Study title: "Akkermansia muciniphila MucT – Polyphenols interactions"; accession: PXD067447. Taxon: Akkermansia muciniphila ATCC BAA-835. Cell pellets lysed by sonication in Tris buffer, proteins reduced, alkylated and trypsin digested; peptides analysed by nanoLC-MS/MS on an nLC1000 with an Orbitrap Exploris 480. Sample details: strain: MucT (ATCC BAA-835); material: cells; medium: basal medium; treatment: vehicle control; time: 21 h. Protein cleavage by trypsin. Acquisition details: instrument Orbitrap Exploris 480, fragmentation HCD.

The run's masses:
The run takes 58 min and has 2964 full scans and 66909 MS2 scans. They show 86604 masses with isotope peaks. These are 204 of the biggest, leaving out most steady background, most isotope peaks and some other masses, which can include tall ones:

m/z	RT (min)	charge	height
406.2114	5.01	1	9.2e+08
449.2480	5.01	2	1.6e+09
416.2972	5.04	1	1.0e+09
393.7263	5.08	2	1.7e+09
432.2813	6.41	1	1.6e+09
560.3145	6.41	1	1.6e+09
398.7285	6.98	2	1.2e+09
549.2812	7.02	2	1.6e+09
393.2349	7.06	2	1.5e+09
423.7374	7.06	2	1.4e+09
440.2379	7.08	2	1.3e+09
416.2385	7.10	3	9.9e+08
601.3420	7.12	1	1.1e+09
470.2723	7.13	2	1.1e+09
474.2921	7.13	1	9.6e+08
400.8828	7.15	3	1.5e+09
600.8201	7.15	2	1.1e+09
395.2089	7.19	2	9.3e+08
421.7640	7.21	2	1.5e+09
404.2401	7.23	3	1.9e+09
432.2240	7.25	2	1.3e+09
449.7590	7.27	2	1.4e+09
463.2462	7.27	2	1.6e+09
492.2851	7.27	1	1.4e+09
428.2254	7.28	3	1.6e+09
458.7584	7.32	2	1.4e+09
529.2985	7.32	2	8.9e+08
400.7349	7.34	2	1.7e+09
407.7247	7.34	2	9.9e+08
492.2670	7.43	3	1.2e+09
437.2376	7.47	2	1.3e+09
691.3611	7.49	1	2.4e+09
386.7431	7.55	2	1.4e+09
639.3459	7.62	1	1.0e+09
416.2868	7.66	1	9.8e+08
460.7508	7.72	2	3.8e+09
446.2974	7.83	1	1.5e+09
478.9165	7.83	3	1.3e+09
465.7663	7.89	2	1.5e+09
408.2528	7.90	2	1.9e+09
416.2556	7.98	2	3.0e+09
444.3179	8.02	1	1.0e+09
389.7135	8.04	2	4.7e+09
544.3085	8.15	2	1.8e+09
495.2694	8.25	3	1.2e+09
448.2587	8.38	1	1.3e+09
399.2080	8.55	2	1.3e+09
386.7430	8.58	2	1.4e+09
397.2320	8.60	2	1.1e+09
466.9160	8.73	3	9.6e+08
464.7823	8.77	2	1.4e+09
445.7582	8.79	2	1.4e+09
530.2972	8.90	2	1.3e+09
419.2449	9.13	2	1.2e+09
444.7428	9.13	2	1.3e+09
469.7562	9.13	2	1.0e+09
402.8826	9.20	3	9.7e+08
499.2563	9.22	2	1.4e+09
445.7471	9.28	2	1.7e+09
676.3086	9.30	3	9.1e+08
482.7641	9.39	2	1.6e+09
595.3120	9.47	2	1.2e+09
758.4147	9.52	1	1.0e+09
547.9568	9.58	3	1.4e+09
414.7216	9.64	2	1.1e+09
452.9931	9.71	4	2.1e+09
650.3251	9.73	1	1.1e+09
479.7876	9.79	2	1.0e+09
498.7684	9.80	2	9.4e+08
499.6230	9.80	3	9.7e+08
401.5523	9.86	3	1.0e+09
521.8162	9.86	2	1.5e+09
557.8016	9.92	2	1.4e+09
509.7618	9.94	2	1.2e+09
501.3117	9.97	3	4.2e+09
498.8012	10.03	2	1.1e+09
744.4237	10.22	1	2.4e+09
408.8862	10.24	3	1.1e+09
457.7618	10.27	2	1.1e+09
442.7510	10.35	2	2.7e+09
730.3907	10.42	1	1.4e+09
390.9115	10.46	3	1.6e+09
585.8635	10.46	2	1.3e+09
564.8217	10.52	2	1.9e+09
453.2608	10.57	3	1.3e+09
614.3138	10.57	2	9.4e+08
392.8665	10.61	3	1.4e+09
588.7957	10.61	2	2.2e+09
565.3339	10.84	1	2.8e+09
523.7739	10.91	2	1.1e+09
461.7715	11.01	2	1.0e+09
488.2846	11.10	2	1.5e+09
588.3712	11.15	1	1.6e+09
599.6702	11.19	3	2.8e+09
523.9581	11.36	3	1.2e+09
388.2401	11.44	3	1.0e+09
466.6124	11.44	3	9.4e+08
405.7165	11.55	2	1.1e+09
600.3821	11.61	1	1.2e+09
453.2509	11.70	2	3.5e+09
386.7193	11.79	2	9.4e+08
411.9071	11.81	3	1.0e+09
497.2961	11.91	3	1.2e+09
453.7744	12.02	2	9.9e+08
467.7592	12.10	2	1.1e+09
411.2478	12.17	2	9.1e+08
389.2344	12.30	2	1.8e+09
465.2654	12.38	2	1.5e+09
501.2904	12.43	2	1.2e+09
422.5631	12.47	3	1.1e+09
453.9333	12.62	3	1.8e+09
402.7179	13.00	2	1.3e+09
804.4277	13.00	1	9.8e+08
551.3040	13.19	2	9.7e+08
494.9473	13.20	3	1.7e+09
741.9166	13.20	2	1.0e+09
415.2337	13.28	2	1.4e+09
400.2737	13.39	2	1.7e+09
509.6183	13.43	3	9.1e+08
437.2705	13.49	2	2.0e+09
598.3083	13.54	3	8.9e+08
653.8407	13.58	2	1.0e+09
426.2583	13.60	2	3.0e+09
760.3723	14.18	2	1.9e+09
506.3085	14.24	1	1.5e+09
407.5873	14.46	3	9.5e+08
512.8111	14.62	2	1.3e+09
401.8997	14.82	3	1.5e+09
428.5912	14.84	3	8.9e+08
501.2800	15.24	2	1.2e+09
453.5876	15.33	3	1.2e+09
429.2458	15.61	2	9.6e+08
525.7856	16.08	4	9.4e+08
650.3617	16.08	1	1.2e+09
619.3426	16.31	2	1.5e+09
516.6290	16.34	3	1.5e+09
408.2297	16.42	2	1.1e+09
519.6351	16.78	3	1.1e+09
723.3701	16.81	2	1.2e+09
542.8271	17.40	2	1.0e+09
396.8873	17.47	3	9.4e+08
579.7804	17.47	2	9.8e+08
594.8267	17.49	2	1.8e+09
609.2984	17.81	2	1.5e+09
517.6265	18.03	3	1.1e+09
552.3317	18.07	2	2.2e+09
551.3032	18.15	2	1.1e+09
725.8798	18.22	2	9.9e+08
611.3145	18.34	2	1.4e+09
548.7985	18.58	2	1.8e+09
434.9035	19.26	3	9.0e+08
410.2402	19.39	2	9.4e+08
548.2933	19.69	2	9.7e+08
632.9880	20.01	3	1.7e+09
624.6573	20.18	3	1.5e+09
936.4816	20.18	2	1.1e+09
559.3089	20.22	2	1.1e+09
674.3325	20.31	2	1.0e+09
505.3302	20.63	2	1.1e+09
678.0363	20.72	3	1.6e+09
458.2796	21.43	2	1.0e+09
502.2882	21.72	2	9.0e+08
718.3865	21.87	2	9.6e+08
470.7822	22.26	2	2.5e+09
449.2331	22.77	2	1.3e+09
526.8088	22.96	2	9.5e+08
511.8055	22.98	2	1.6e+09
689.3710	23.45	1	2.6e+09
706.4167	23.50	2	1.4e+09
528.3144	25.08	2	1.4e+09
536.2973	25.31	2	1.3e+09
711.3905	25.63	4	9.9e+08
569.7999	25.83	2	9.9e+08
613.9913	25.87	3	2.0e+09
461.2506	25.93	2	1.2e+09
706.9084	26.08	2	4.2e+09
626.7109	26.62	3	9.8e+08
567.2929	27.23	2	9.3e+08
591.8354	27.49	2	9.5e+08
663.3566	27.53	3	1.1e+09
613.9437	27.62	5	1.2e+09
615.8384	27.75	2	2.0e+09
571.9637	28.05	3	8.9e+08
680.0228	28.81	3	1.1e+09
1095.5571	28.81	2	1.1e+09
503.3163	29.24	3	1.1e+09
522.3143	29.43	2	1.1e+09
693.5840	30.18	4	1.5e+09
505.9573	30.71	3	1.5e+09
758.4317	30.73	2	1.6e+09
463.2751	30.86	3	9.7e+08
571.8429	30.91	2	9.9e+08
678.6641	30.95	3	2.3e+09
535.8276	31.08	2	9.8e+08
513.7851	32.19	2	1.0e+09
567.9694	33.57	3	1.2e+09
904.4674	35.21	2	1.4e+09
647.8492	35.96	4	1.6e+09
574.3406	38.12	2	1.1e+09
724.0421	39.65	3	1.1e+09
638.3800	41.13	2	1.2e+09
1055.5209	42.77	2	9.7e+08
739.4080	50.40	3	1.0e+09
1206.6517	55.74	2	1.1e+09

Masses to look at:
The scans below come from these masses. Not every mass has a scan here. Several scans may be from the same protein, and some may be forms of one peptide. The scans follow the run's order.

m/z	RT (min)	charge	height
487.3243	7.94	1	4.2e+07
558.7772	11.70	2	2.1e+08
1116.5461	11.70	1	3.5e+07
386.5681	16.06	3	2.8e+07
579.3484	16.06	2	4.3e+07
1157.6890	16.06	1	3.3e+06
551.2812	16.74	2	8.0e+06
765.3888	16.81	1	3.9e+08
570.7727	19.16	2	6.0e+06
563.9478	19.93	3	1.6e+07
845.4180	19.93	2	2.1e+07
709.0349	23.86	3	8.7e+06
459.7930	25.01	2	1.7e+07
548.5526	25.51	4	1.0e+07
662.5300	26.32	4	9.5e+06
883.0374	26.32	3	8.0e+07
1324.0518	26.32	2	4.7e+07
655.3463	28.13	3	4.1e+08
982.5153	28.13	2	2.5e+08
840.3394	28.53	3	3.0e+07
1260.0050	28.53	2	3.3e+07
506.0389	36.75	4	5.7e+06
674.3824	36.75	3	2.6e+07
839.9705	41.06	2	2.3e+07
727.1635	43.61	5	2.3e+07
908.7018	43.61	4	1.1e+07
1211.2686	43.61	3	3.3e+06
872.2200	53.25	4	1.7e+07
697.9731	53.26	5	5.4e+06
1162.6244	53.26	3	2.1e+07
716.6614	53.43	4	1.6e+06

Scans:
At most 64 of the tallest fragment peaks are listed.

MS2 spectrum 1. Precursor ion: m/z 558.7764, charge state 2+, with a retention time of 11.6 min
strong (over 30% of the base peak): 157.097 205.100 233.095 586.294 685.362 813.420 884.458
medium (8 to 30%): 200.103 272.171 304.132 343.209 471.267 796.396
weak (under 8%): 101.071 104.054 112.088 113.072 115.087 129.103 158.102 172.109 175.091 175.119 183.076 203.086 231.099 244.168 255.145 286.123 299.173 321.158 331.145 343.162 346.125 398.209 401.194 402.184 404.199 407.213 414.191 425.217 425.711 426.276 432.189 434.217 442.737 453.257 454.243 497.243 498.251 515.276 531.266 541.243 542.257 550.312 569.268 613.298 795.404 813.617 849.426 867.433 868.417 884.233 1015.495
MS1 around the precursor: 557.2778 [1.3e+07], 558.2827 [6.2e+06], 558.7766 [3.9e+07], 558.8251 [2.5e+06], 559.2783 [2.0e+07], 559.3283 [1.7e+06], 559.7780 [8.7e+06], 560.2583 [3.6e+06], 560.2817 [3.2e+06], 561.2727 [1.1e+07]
Candidates, best first:
#1 TMAQVDQAPR: 99%
From: Translation initiation factor IF-3 (infC, B2UMJ5)
Identified fragments: [(175.119, "y1"), (272.171, "y2"), (343.209, "y3"), (471.267, "y4"), (586.294, "y5"), (685.362, "y6"), (813.420, "y7"), (407.213, "y7²⁺"), (884.458, "y8"), (442.737, "y8²⁺"), (1015.495, "y9"), (233.095, "b2"), (304.132, "b3"), (432.189, "b4"), (255.145, "y2-NH3"), (453.257, "y4-H2O"), (454.243, "y4-NH3"), (569.268, "y5-NH3"), (795.404, "y7-H2O"), (796.396, "y7-NH3"), (398.209, "y7-H2O²⁺"), (867.433, "y8-NH3"), (434.217, "y8-NH3²⁺"), (286.123, "b3-H2O"), (205.100, "a2"), (404.199, "a4"), (172.109, "internal AQ-CO"), (175.091, "internal MA-CO"), (200.103, "internal AQ"), (203.086, "internal MA"), (299.173, "internal AQV"), (331.145, "internal MAQ"), (343.162, "internal QVD"), (101.071, "imm Q"), (104.054, "imm M"), (112.088, "imm R-NH3")]

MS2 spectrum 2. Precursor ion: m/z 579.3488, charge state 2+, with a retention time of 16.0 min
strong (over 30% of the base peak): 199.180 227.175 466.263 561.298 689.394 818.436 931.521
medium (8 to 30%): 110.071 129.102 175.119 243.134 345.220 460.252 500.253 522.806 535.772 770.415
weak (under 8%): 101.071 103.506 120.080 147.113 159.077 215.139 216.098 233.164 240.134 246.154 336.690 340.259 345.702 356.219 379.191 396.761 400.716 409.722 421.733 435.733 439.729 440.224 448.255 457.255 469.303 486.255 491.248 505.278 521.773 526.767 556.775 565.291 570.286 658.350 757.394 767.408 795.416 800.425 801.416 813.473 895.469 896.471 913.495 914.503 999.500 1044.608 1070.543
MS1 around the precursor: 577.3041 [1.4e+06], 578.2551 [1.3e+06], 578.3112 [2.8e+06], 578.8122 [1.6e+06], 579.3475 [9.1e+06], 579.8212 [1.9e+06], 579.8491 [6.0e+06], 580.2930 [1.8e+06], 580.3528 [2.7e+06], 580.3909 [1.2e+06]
Candidates, best first:
#1 LILEKTDVAR: 99%
From: KH domain protein (Amuc_1820, B2UN27)
Identified fragments: [(175.119, "y1"), (246.154, "y2"), (345.220, "y3"), (460.252, "y4"), (561.298, "y5"), (689.394, "y6"), (818.436, "y7"), (409.722, "y7²⁺"), (931.521, "y8"), (466.263, "y8²⁺"), (1044.608, "y9"), (522.806, "y9²⁺"), (227.175, "b2"), (340.259, "b3"), (469.303, "b4"), (813.473, "b7"), (336.690, "y6-NH3²⁺"), (800.425, "y7-H2O"), (801.416, "y7-NH3"), (400.716, "y7-H2O²⁺"), (457.255, "y8-H2O²⁺"), (448.255, "b8-NH3²⁺"), (199.180, "a2"), (215.139, "internal LE-CO"), (243.134, "internal LE"), (356.219, "internal ILE")]

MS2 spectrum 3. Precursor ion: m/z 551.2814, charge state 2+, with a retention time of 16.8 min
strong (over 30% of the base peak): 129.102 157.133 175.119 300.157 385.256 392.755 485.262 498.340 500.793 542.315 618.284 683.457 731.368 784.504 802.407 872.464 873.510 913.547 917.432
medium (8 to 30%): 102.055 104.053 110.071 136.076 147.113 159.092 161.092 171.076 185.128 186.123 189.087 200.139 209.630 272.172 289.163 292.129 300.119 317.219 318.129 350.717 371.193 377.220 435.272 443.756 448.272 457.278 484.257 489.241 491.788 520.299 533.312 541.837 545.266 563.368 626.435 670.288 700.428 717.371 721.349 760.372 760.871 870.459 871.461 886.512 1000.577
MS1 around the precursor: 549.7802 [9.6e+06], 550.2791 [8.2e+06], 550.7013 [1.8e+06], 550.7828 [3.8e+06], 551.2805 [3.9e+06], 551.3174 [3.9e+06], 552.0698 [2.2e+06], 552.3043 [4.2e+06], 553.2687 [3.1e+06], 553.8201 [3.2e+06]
Candidates, best first:
#1 AIDAIEAEGGR: 99%
From: Orotate phosphoribosyltransferase (pyrE, B2UPP1)
Identified fragments: [(175.119, "y1"), (289.163, "y3"), (489.241, "y5"), (618.284, "y6"), (731.368, "y7"), (802.407, "y8"), (917.432, "y9"), (185.128, "b2"), (300.157, "b3"), (371.193, "b4"), (157.133, "a2"), (102.055, "imm E")]

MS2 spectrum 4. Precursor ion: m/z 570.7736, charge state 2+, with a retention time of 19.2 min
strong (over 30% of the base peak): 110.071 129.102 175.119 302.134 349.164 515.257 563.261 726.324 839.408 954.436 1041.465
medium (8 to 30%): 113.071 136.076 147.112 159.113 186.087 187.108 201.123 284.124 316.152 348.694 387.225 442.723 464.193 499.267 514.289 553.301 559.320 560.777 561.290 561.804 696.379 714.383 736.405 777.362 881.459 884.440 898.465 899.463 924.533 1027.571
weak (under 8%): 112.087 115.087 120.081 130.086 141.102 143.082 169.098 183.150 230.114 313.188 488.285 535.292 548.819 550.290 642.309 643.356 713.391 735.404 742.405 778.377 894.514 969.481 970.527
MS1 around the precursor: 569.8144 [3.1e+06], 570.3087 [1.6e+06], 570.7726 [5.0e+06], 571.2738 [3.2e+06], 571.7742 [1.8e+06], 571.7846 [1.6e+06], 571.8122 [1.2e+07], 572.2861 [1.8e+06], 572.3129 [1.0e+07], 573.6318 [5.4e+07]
Candidates, best first:
#1 VSDLYVDC(pam)R: 90%
From: Orotate phosphoribosyltransferase (pyrE, B2UPP1)
Identified fragments: [(175.119, "y1"), (349.164, "y2"), (464.193, "y3"), (563.261, "y4"), (726.324, "y5"), (839.408, "y6"), (954.436, "y7"), (1041.465, "y8"), (187.108, "b2"), (302.134, "b3"), (169.098, "b2-H2O"), (284.124, "b3-H2O"), (159.113, "a2"), (316.152, "internal SDL"), (112.087, "imm R-NH3"), (136.076, "imm Y")]

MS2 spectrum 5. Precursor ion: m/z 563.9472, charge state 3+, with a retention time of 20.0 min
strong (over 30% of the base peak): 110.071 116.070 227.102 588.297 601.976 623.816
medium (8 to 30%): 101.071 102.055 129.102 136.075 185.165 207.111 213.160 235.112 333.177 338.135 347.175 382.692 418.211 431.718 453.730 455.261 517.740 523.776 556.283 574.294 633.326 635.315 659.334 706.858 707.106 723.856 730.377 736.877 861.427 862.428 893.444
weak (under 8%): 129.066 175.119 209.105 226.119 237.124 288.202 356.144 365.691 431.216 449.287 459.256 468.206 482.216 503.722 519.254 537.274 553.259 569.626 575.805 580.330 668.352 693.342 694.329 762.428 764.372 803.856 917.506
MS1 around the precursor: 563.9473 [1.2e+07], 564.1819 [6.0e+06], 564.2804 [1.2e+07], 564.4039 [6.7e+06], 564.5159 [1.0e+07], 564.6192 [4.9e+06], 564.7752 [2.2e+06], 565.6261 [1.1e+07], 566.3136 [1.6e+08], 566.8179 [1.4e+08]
Candidates, best first:
#1 VIVHMLSHEEAAEQP: 99%
From: KH domain protein (Amuc_1820, B2UN27)
Identified fragments: [(116.070, "y1"), (213.160, "b2"), (449.287, "b4"), (580.330, "b5"), (917.506, "b8"), (459.256, "b8²⁺"), (523.776, "b9²⁺"), (588.297, "b10²⁺"), (623.816, "b11²⁺"), (659.334, "b12²⁺"), (723.856, "b13²⁺"), (226.119, "y2-H2O"), (227.102, "y2-NH3"), (356.144, "y3-NH3"), (762.428, "b7-H2O"), (185.165, "a2"), (101.071, "imm Q"), (102.055, "imm E"), (110.071, "imm H")]

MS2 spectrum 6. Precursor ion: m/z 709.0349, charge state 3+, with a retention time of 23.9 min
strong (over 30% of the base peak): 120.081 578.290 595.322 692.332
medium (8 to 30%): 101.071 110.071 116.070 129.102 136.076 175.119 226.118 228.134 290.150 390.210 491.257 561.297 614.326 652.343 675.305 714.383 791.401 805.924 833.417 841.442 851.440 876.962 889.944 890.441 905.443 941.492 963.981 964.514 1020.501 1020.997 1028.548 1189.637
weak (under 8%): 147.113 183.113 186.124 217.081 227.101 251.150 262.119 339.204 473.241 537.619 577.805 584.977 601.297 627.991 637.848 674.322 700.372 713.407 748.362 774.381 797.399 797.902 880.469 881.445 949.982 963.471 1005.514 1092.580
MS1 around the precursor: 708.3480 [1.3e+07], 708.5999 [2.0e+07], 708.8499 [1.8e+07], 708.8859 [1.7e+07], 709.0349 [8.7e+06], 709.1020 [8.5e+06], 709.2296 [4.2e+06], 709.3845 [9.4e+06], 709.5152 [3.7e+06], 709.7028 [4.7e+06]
Candidates, best first:
#1 HGIKVIVHMLSHEEAAEQP: 45%
#2 HGLKVIVHMLSHEEAAEQP: 45%
The sequence fits with Ile and with Leu.
From: KH domain protein (Amuc_1820, B2UN27)
Identified fragments for the leading candidate: [(116.070, "y1"), (805.924, "b14²⁺"), (841.442, "b15²⁺"), (876.962, "b16²⁺"), (941.492, "b17²⁺"), (1005.514, "b18²⁺"), (226.118, "y2-H2O"), (227.101, "y2-NH3"), (101.071, "imm Q"), (110.071, "imm H")]
Probable co-eluting peptide: TDEGYKHASKYLTVAGGFNVNSTSQR, charge 4, m/z 708.35; its peaks: y1 175.119, b2 217.081, y3 390.210, y4 491.257, y5 578.290, y6 692.332, y7 791.401, y8 905.443

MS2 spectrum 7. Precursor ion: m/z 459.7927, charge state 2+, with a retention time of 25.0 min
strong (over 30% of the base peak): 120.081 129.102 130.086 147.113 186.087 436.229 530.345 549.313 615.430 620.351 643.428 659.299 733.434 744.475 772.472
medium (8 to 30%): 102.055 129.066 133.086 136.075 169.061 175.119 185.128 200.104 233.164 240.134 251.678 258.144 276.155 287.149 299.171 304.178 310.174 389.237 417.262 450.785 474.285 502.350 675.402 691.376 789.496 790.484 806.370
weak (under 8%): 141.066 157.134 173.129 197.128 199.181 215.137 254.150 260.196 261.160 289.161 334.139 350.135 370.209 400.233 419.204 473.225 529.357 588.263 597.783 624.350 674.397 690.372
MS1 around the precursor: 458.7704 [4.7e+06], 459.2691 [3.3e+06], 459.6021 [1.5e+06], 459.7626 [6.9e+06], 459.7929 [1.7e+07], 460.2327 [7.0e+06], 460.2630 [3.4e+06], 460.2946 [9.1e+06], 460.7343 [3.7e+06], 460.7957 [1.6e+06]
Candidates, best first:
#1 FRLILEK: 99%
From: KH domain protein (Amuc_1820, B2UN27)
Identified fragments: [(147.113, "y1"), (276.155, "y2"), (389.237, "y3"), (304.178, "b2"), (417.262, "b3"), (530.345, "b4"), (643.428, "b5"), (772.472, "b6"), (129.102, "y1-H2O"), (130.086, "y1-NH3"), (258.144, "y2-H2O"), (287.149, "b2-NH3"), (400.233, "b3-NH3"), (502.350, "a4"), (615.430, "a5"), (744.475, "a6"), (450.785, "precursor-H2O²⁺"), (102.055, "imm E"), (120.081, "imm F")]

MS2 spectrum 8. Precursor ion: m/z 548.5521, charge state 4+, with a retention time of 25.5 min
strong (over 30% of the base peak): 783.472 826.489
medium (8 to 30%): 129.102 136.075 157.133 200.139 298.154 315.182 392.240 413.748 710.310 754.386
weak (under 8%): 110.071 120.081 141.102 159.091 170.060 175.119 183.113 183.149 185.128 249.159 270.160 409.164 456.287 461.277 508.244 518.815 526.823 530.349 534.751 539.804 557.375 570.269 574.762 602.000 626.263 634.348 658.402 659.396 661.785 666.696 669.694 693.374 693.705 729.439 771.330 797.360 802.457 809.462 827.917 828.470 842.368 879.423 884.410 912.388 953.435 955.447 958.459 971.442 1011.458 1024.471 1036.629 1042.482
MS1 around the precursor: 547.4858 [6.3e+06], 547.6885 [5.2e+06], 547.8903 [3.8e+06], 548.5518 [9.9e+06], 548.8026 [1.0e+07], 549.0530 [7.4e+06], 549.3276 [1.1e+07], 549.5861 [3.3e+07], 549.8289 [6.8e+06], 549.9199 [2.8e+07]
Candidates, best first:
#1 LAGNTMHMVLSPLPAQQRVK: 90%
From: Translation initiation factor IF-3 (infC, B2UMJ5)
Identified fragments: [(530.349, "y4"), (658.402, "y5"), (729.439, "y6"), (826.489, "y7"), (413.748, "y7²⁺"), (1036.629, "y9"), (518.815, "y9²⁺"), (802.457, "y14²⁺"), (669.694, "y18³⁺"), (693.374, "y19³⁺"), (185.128, "b2"), (955.447, "b9"), (129.102, "y1-H2O"), (809.462, "y7-NH3"), (659.396, "y12-H2O²⁺"), (570.269, "b6-H2O"), (157.133, "a2"), (110.071, "imm H"), (693.705, "y19³⁺+i")]

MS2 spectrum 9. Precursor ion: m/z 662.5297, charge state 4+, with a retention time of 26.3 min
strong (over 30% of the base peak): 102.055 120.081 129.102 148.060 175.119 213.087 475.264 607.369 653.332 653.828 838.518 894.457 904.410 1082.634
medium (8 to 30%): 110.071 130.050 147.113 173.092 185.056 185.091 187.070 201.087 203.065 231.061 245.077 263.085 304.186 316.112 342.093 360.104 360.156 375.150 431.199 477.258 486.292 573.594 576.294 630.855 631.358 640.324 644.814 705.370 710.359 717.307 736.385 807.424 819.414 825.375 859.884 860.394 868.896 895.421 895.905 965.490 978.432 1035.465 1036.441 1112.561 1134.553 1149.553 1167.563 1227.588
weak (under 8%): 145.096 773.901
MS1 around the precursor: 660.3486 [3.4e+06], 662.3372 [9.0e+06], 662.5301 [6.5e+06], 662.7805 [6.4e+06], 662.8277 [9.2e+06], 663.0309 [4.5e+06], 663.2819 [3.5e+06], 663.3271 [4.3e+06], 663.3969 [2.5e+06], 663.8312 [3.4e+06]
Candidates, best first:
#1 KFTAHLDKDFDSEDSAFDAEDDE: 90%
From: Translation initiation factor IF-3 (infC, B2UMJ5)
Identified fragments: [(148.060, "y1"), (263.085, "y2"), (825.375, "b14²⁺"), (868.896, "b15²⁺"), (904.410, "b16²⁺"), (1035.465, "b18²⁺"), (130.050, "y1-H2O"), (245.077, "y2-H2O"), (360.104, "y3-H2O"), (859.884, "b15-H2O²⁺"), (860.394, "b15-NH3²⁺"), (895.421, "b16-H2O²⁺"), (895.905, "b16-NH3²⁺"), (316.112, "internal DAE"), (102.055, "imm E"), (110.071, "imm H"), (120.081, "imm F")]

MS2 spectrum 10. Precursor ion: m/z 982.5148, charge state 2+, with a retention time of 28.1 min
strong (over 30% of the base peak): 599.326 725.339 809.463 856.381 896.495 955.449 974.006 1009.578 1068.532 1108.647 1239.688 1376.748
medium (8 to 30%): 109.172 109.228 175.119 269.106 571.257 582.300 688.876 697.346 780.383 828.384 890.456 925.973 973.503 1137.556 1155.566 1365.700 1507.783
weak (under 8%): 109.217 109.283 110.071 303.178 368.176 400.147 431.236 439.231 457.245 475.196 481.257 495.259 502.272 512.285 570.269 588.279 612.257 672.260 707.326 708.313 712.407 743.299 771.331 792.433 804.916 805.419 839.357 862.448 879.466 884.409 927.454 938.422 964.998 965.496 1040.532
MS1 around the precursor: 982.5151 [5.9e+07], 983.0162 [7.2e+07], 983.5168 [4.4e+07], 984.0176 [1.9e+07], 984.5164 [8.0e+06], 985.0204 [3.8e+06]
Against scan 8, this peptide measures about 227.16 Da lighter. Recurring here: that scan's b9. Shifted by that mass: scan 8's y4 to 303.178 (y2 here), y5 to 431.236 (y3 here), y6 to 502.272 (y4 here), y7 to 599.326 (y5 here), y9 to 809.463 (y7 here).
Candidates, best first:
#1 LAGNTMHMVLSPLPAQQR: 99%
From: Translation initiation factor IF-3 (infC, B2UMJ5)
Identified fragments: [(175.119, "y1"), (303.178, "y2"), (431.236, "y3"), (502.272, "y4"), (599.326, "y5"), (712.407, "y6"), (809.463, "y7"), (896.495, "y8"), (1009.578, "y9"), (1108.647, "y10"), (1239.688, "y11"), (1376.748, "y12"), (688.876, "y12²⁺"), (1507.783, "y13"), (804.916, "y14²⁺"), (890.456, "y16²⁺"), (925.973, "y17²⁺"), (457.245, "b5"), (588.279, "b6"), (725.339, "b7"), (856.381, "b8"), (955.449, "b9"), (1068.532, "b10"), (1155.566, "b11"), (1365.700, "b13"), (582.300, "y5-NH3"), (792.433, "y7-NH3"), (879.466, "y8-NH3"), (439.231, "b5-H2O"), (570.269, "b6-H2O"), (571.257, "b6-NH3"), (707.326, "b7-H2O"), (708.313, "b7-NH3"), (839.357, "b8-NH3"), (938.422, "b9-NH3"), (1137.556, "b11-H2O"), (697.346, "a7"), (828.384, "a8"), (927.454, "a9"), (1040.532, "a10"), (973.503, "precursor-H2O²⁺"), (974.006, "precursor-NH3²⁺"), (269.106, "internal MH"), (368.176, "internal HMV"), (400.147, "internal MHM"), (481.257, "internal HMVL"), (110.071, "imm H"), (805.419, "y14²⁺+i")]

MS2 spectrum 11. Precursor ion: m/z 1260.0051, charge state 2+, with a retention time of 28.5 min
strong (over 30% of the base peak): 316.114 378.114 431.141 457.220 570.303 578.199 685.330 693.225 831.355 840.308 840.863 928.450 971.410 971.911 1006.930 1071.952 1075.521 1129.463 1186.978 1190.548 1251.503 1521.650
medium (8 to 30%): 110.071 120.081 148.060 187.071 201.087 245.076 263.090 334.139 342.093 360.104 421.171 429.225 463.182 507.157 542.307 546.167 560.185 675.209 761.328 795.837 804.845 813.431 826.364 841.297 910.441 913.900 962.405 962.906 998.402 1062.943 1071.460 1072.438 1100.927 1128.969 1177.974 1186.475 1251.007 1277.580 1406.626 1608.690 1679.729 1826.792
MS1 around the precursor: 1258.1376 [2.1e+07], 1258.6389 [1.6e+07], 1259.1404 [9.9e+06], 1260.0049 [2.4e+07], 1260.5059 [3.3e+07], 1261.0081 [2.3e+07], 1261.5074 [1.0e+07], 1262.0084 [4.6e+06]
Compared with scan 9, the neutral mass is about 128.09 Da lighter. The peaks in common include scan 9's y1 and y2. Shifted by that mass, divided by the ion's charge: scan 9's b14²⁺ to 761.328 (b13²⁺ here), b15²⁺ to 804.845 (b14²⁺ here), b18²⁺ to 971.410 (b17²⁺ here).
Candidates, best first:
#1 FTAHLDKDFDSEDSAFDAEDDE: 99%
From: Translation initiation factor IF-3 (infC, B2UMJ5)
Identified fragments: [(148.060, "y1"), (263.090, "y2"), (378.114, "y3"), (507.157, "y4"), (578.199, "y5"), (693.225, "y6"), (457.220, "b4"), (570.303, "b5"), (685.330, "b6"), (813.431, "b7"), (928.450, "b8"), (1075.521, "b9"), (1190.548, "b10"), (1277.580, "b11"), (1406.626, "b12"), (1521.650, "b13"), (761.328, "b13²⁺"), (1608.690, "b14"), (804.845, "b14²⁺"), (1679.729, "b15"), (1826.792, "b16"), (913.900, "b16²⁺"), (971.410, "b17²⁺"), (1006.930, "b18²⁺"), (1071.460, "b19²⁺"), (1128.969, "b20²⁺"), (1186.475, "b21²⁺"), (245.076, "y2-H2O"), (360.104, "y3-H2O"), (560.185, "y5-H2O"), (675.209, "y6-H2O"), (910.441, "b8-H2O"), (795.837, "b14-H2O²⁺"), (831.355, "b15-H2O²⁺"), (962.405, "b17-H2O²⁺"), (962.906, "b17-NH3²⁺"), (998.402, "b18-NH3²⁺"), (1062.943, "b19-NH3²⁺"), (1177.974, "b21-NH3²⁺"), (429.225, "a4"), (542.307, "a5"), (1251.007, "precursor-H2O²⁺"), (1251.503, "precursor-NH3²⁺"), (187.071, "internal DA"), (201.087, "internal AE"), (316.114, "internal DAE"), (334.139, "internal AFD"), (421.171, "internal DSAF"), (431.141, "internal DAED"), (463.182, "internal FDAE"), (110.071, "imm H"), (120.081, "imm F"), (971.911, "b17²⁺+i"), (1129.463, "b20²⁺+i"), (1186.978, "b21²⁺+i")]

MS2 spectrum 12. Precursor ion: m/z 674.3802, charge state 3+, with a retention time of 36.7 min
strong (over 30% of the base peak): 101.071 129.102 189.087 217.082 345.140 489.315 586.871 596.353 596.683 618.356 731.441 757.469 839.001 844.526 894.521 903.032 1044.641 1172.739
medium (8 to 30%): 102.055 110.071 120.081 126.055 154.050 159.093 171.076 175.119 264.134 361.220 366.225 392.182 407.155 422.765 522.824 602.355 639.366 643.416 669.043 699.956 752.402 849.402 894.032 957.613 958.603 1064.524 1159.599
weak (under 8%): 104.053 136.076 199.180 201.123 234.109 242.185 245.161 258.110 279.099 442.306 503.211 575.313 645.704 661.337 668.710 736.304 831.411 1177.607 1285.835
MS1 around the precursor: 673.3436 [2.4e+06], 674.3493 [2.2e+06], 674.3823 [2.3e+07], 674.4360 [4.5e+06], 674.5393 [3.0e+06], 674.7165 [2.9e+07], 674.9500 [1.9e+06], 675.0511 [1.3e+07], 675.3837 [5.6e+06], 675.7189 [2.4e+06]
Candidates, best first:
#1 SEQYDLLKSILLEKSVR: 99%
From: Orotate phosphoribosyltransferase (pyrE, B2UPP1)
Identified fragments: [(175.119, "y1"), (361.220, "y3"), (489.315, "y4"), (245.161, "y4²⁺"), (618.356, "y5"), (731.441, "y6"), (366.225, "y6²⁺"), (844.526, "y7"), (422.765, "y7²⁺"), (957.613, "y8"), (1044.641, "y9"), (522.824, "y9²⁺"), (1172.739, "y10"), (586.871, "y10²⁺"), (643.416, "y11²⁺"), (699.956, "y12²⁺"), (757.469, "y13²⁺"), (839.001, "y14²⁺"), (903.032, "y15²⁺"), (602.355, "y15³⁺"), (217.082, "b2"), (345.140, "b3"), (849.402, "b7"), (1064.524, "b9"), (1177.607, "b10"), (894.032, "y15-H2O²⁺"), (894.521, "y15-NH3²⁺"), (1159.599, "b10-H2O"), (189.087, "a2"), (668.710, "precursor-NH3³⁺"), (201.123, "internal SI"), (242.185, "internal LK"), (258.110, "internal EQ"), (279.099, "internal YD"), (392.182, "internal YDL"), (407.155, "internal QYD"), (101.071, "imm Q"), (102.055, "imm E"), (136.076, "imm Y"), (669.043, "precursor-NH3³⁺+i")]

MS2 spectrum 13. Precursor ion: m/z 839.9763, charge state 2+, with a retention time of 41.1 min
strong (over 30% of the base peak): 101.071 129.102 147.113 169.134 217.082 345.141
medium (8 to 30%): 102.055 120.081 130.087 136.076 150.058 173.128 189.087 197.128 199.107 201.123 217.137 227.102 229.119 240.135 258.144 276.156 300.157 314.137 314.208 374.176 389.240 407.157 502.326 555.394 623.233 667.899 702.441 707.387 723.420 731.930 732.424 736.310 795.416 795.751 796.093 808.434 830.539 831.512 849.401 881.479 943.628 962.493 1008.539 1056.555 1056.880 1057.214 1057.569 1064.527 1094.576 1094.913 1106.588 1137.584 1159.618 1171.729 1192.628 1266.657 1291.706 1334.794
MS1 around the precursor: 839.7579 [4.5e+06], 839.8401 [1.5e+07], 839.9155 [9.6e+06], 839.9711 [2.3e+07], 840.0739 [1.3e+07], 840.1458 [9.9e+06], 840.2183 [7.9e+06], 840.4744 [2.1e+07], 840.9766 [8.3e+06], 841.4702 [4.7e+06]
Relative to scan 12, this peptide measures about 342.18 Da lighter. Shared peaks include scan 12's b2, b3, b7 and b9. Shifted by that mass, divided by the ion's charge: that scan's y10 to 830.539 (y7 here), y14²⁺ to 667.899 (y11²⁺ here), y15²⁺ to 731.930 (y12²⁺ here).
Candidates, best first:
#1 SEQYDLLKSILLEK: 90%
From: Orotate phosphoribosyltransferase (pyrE, B2UPP1)
Identified fragments: [(147.113, "y1"), (276.156, "y2"), (389.240, "y3"), (502.326, "y4"), (702.441, "y6"), (830.539, "y7"), (943.628, "y8"), (1171.729, "y10"), (1334.794, "y11"), (667.899, "y11²⁺"), (731.930, "y12²⁺"), (217.082, "b2"), (345.141, "b3"), (623.233, "b5"), (736.310, "b6"), (849.401, "b7"), (1064.527, "b9"), (129.102, "y1-H2O"), (130.087, "y1-NH3"), (258.144, "y2-H2O"), (723.420, "y12-NH3²⁺"), (189.087, "a2"), (173.128, "internal SI-CO"), (201.123, "internal SI"), (229.119, "internal DL"), (314.208, "internal SIL"), (407.157, "internal QYD"), (101.071, "imm Q"), (102.055, "imm E"), (136.076, "imm Y")]

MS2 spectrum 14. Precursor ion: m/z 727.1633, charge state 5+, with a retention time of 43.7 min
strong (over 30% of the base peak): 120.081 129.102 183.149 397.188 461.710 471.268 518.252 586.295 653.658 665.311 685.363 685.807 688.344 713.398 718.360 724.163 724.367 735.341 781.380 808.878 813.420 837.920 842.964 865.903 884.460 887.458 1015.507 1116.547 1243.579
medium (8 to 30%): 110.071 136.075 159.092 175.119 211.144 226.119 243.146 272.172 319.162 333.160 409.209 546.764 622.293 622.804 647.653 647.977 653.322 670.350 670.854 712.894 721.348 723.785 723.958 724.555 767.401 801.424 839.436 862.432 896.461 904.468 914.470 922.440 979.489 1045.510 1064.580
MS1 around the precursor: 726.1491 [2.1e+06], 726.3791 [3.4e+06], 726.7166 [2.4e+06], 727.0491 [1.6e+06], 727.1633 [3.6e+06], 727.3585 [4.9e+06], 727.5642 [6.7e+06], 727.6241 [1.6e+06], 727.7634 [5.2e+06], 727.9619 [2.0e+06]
Against scan 1, the neutral mass is about 2515.24 Da heavier. Recurring here: that scan's y1, y2, y4, y5, y6, y7, y8 and y9.
Candidates, best first:
#1 GRENAHQELGYDVFNKVIADMKTMAQVDQAPR: 99%
From: Translation initiation factor IF-3 (infC, B2UMJ5)
Identified fragments: [(175.119, "y1"), (272.172, "y2"), (471.268, "y4"), (586.295, "y5"), (685.363, "y6"), (813.420, "y7"), (884.460, "y8"), (1015.507, "y9"), (1116.547, "y10"), (688.344, "y12²⁺"), (781.380, "y14²⁺"), (837.920, "y15²⁺"), (887.458, "y16²⁺"), (665.311, "b6"), (333.160, "b6²⁺"), (397.188, "b7²⁺"), (461.710, "b8²⁺"), (518.252, "b9²⁺"), (546.764, "b10²⁺"), (685.807, "b12²⁺"), (735.341, "b13²⁺"), (808.878, "b14²⁺"), (865.903, "b15²⁺"), (979.489, "b17²⁺"), (653.322, "b17³⁺"), (243.146, "internal NK"), (110.071, "imm H"), (120.081, "imm F"), (136.075, "imm Y"), (653.658, "b17³⁺+i")]

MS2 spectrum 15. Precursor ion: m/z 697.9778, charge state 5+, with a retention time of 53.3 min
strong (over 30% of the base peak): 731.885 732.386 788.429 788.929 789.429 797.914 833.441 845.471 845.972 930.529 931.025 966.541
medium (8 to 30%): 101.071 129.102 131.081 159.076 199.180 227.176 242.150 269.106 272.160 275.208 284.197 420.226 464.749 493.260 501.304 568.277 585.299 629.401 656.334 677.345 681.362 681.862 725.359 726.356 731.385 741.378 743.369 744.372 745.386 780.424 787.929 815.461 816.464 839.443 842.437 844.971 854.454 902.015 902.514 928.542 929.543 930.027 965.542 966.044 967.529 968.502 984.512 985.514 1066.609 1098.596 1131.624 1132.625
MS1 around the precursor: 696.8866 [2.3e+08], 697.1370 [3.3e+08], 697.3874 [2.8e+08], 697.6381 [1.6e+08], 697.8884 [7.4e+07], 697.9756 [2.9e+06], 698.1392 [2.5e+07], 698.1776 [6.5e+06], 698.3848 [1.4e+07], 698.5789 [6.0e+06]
Candidates, best first:
#1 MHPAVEQIRQYLQLIALQFVQHPEQAELR: 90%
From: KH domain protein (Amuc_1820, B2UN27)
Identified fragments: [(745.386, "y6"), (842.437, "y7"), (741.378, "y12²⁺"), (833.441, "y14²⁺"), (269.106, "b2"), (677.345, "b11²⁺"), (797.914, "b13²⁺"), (854.454, "b14²⁺"), (1131.624, "b19-H2O²⁺"), (101.071, "imm Q")]
Probable co-eluting peptide: SALQNAASIAGLLLTTECVIADKPEKK, charge 4, m/z 696.88; its peaks: b2 159.076, b3 272.160, y2 275.208, y4 501.304, b6 585.299, y5 629.401, b7 656.334, b8 743.369, y7 815.461, y8 928.542, b11 984.512

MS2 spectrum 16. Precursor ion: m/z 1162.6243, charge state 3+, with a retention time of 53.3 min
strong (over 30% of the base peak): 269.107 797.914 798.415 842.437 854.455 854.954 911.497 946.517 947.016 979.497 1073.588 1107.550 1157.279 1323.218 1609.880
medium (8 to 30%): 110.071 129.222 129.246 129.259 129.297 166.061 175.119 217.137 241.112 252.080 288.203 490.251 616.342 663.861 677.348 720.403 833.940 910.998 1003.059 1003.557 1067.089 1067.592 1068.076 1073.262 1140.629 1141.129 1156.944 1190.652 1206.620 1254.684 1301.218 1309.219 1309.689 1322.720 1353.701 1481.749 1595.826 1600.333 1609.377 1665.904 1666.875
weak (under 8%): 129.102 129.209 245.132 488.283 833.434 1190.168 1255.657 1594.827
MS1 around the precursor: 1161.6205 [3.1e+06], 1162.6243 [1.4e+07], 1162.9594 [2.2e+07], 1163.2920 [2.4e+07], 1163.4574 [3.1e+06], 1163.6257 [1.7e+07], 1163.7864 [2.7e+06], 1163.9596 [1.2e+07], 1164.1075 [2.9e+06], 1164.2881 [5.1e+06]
Same neutral mass as scan 15, at another charge and at about the same time. Recurring here: scan 15's b2, b11²⁺, b13²⁺, b14²⁺, y7 and y14²⁺.
Candidates, best first:
#1 MHPAVEQIRQYLQLIALQFVQHPEQAELR: 99%
From: KH domain protein (Amuc_1820, B2UN27)
Identified fragments: [(175.119, "y1"), (288.203, "y2"), (488.283, "y4"), (616.342, "y5"), (842.437, "y7"), (979.497, "y8"), (490.251, "y8²⁺"), (1107.550, "y9"), (1206.620, "y10"), (1353.701, "y11"), (1481.749, "y12"), (833.434, "y14²⁺"), (1609.377, "y27²⁺"), (1073.262, "y27³⁺"), (269.107, "b2"), (677.348, "b11²⁺"), (1594.827, "b13"), (797.914, "b13²⁺"), (854.455, "b14²⁺"), (910.998, "b15²⁺"), (946.517, "b16²⁺"), (1003.059, "b17²⁺"), (1067.089, "b18²⁺"), (1140.629, "b19²⁺"), (1190.168, "b20²⁺"), (1322.720, "b22²⁺"), (241.112, "a2"), (1156.944, "precursor-NH3³⁺"), (110.071, "imm H"), (798.415, "b13²⁺+i"), (833.940, "y14²⁺+i"), (854.954, "b14²⁺+i"), (911.497, "b15²⁺+i"), (947.016, "b16²⁺+i"), (1003.557, "b17²⁺+i"), (1067.592, "b18²⁺+i"), (1141.129, "b19²⁺+i"), (1157.279, "precursor-NH3³⁺+i"), (1323.218, "b22²⁺+i"), (1595.826, "b13+i"), (1609.880, "y27²⁺+i")]

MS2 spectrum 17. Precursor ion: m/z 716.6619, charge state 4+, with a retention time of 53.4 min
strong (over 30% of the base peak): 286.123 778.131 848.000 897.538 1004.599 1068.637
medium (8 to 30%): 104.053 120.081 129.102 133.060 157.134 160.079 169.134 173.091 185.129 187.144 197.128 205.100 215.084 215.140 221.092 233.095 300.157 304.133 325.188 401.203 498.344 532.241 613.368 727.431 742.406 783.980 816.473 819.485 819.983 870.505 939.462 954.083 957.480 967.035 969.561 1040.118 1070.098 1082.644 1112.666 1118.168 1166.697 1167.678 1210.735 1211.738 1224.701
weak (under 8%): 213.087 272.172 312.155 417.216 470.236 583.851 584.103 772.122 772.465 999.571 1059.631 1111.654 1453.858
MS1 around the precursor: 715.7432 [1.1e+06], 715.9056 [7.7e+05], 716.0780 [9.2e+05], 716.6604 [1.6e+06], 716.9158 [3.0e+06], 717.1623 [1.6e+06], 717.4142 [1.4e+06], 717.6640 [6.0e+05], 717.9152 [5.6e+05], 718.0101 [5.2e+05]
Candidates, best first:
#1 MTALDPVGATLVGALGWKLVKEDILPR: 99%
From: Orotate phosphoribosyltransferase (pyrE, B2UPP1)
Identified fragments: [(272.172, "y2"), (498.344, "y4"), (613.368, "y5"), (742.406, "y6"), (870.505, "y7"), (969.561, "y8"), (1082.644, "y9"), (1210.735, "y10"), (1453.858, "y12"), (727.431, "y12²⁺"), (783.980, "y13²⁺"), (819.485, "y14²⁺"), (848.000, "y15²⁺"), (897.538, "y16²⁺"), (954.083, "y17²⁺"), (1004.599, "y18²⁺"), (1040.118, "y19²⁺"), (1068.637, "y20²⁺"), (1118.168, "y21²⁺"), (1166.697, "y22²⁺"), (778.131, "y22³⁺"), (816.473, "y23³⁺"), (233.095, "b2"), (304.133, "b3"), (417.216, "b4"), (532.241, "b5"), (957.480, "b10"), (1059.631, "y20-H2O²⁺"), (215.084, "b2-H2O"), (286.123, "b3-H2O"), (939.462, "b10-H2O"), (205.100, "a2"), (157.134, "internal AL-CO"), (169.134, "internal PV-CO"), (173.091, "internal TA"), (185.129, "internal AL"), (187.144, "internal TL-CO"), (197.128, "internal PV"), (213.087, "internal DP"), (215.140, "internal TL"), (300.157, "internal ALD"), (312.155, "internal DPV"), (325.188, "internal PVGA"), (401.203, "internal TALD"), (104.053, "imm M"), (819.983, "y14²⁺+i"), (1211.738, "y10+i")]

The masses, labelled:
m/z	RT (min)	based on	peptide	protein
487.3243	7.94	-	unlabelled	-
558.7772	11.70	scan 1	TMAQVDQAPR	infC
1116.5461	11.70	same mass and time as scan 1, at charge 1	TMAQVDQAPR	infC
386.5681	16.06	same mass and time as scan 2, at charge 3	LILEKTDVAR	KH domain protein (B2UN27)
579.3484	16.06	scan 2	LILEKTDVAR	KH domain protein (B2UN27)
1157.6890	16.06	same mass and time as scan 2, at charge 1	LILEKTDVAR	KH domain protein (B2UN27)
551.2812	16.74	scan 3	AIDAIEAEGGR	pyrE
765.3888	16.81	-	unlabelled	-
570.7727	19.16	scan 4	VSDLYVDC(pam)R	pyrE
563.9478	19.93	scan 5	VIVHMLSHEEAAEQP	KH domain protein (B2UN27)
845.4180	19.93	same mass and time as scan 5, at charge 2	VIVHMLSHEEAAEQP	KH domain protein (B2UN27)
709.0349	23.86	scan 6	HGIKVIVHMLSHEEAAEQP (I or L uncertain)	KH domain protein (B2UN27)
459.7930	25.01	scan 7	FRLILEK	KH domain protein (B2UN27)
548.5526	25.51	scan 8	LAGNTMHMVLSPLPAQQRVK	infC
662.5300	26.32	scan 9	KFTAHLDKDFDSEDSAFDAEDDE	infC
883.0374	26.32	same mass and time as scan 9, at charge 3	KFTAHLDKDFDSEDSAFDAEDDE	infC
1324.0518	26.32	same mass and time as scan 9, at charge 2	KFTAHLDKDFDSEDSAFDAEDDE	infC
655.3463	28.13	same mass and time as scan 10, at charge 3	LAGNTMHMVLSPLPAQQR	infC
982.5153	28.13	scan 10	LAGNTMHMVLSPLPAQQR	infC
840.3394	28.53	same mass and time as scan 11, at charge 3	FTAHLDKDFDSEDSAFDAEDDE	infC
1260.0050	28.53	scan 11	FTAHLDKDFDSEDSAFDAEDDE	infC
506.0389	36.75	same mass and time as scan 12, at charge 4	SEQYDLLKSILLEKSVR	pyrE
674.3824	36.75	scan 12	SEQYDLLKSILLEKSVR	pyrE
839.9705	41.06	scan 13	SEQYDLLKSILLEK	pyrE
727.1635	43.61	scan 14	GRENAHQELGYDVFNKVIADMKTMAQVDQAPR	infC
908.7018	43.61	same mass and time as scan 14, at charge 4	GRENAHQELGYDVFNKVIADMKTMAQVDQAPR	infC
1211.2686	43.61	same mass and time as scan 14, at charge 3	GRENAHQELGYDVFNKVIADMKTMAQVDQAPR	infC
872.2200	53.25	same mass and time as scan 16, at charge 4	MHPAVEQIRQYLQLIALQFVQHPEQAELR	KH domain protein (B2UN27)
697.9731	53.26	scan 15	MHPAVEQIRQYLQLIALQFVQHPEQAELR	KH domain protein (B2UN27)
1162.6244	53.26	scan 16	MHPAVEQIRQYLQLIALQFVQHPEQAELR	KH domain protein (B2UN27)
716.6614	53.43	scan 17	MTALDPVGATLVGALGWKLVKEDILPR	pyrE

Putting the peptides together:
- Scans 1, 8, 9, 10, 11 and 14: 6 peptides of Translation initiation factor IF-3 (infC, B2UMJ5). These scans cover residues 138-212 of its 212 residues.
- Scans 2, 5, 6, 7, 15 and 16: 5 peptides of KH domain protein (Amuc_1820, B2UN27). These scans cover residues 1-29, 41-52 and 75-93 of its 93 residues.
- Scans 3, 4, 12, 13 and 17: 5 peptides of Orotate phosphoribosyltransferase (pyrE, B2UPP1). These scans cover residues 2-18, 29-64 and 142-152 of its 189 residues.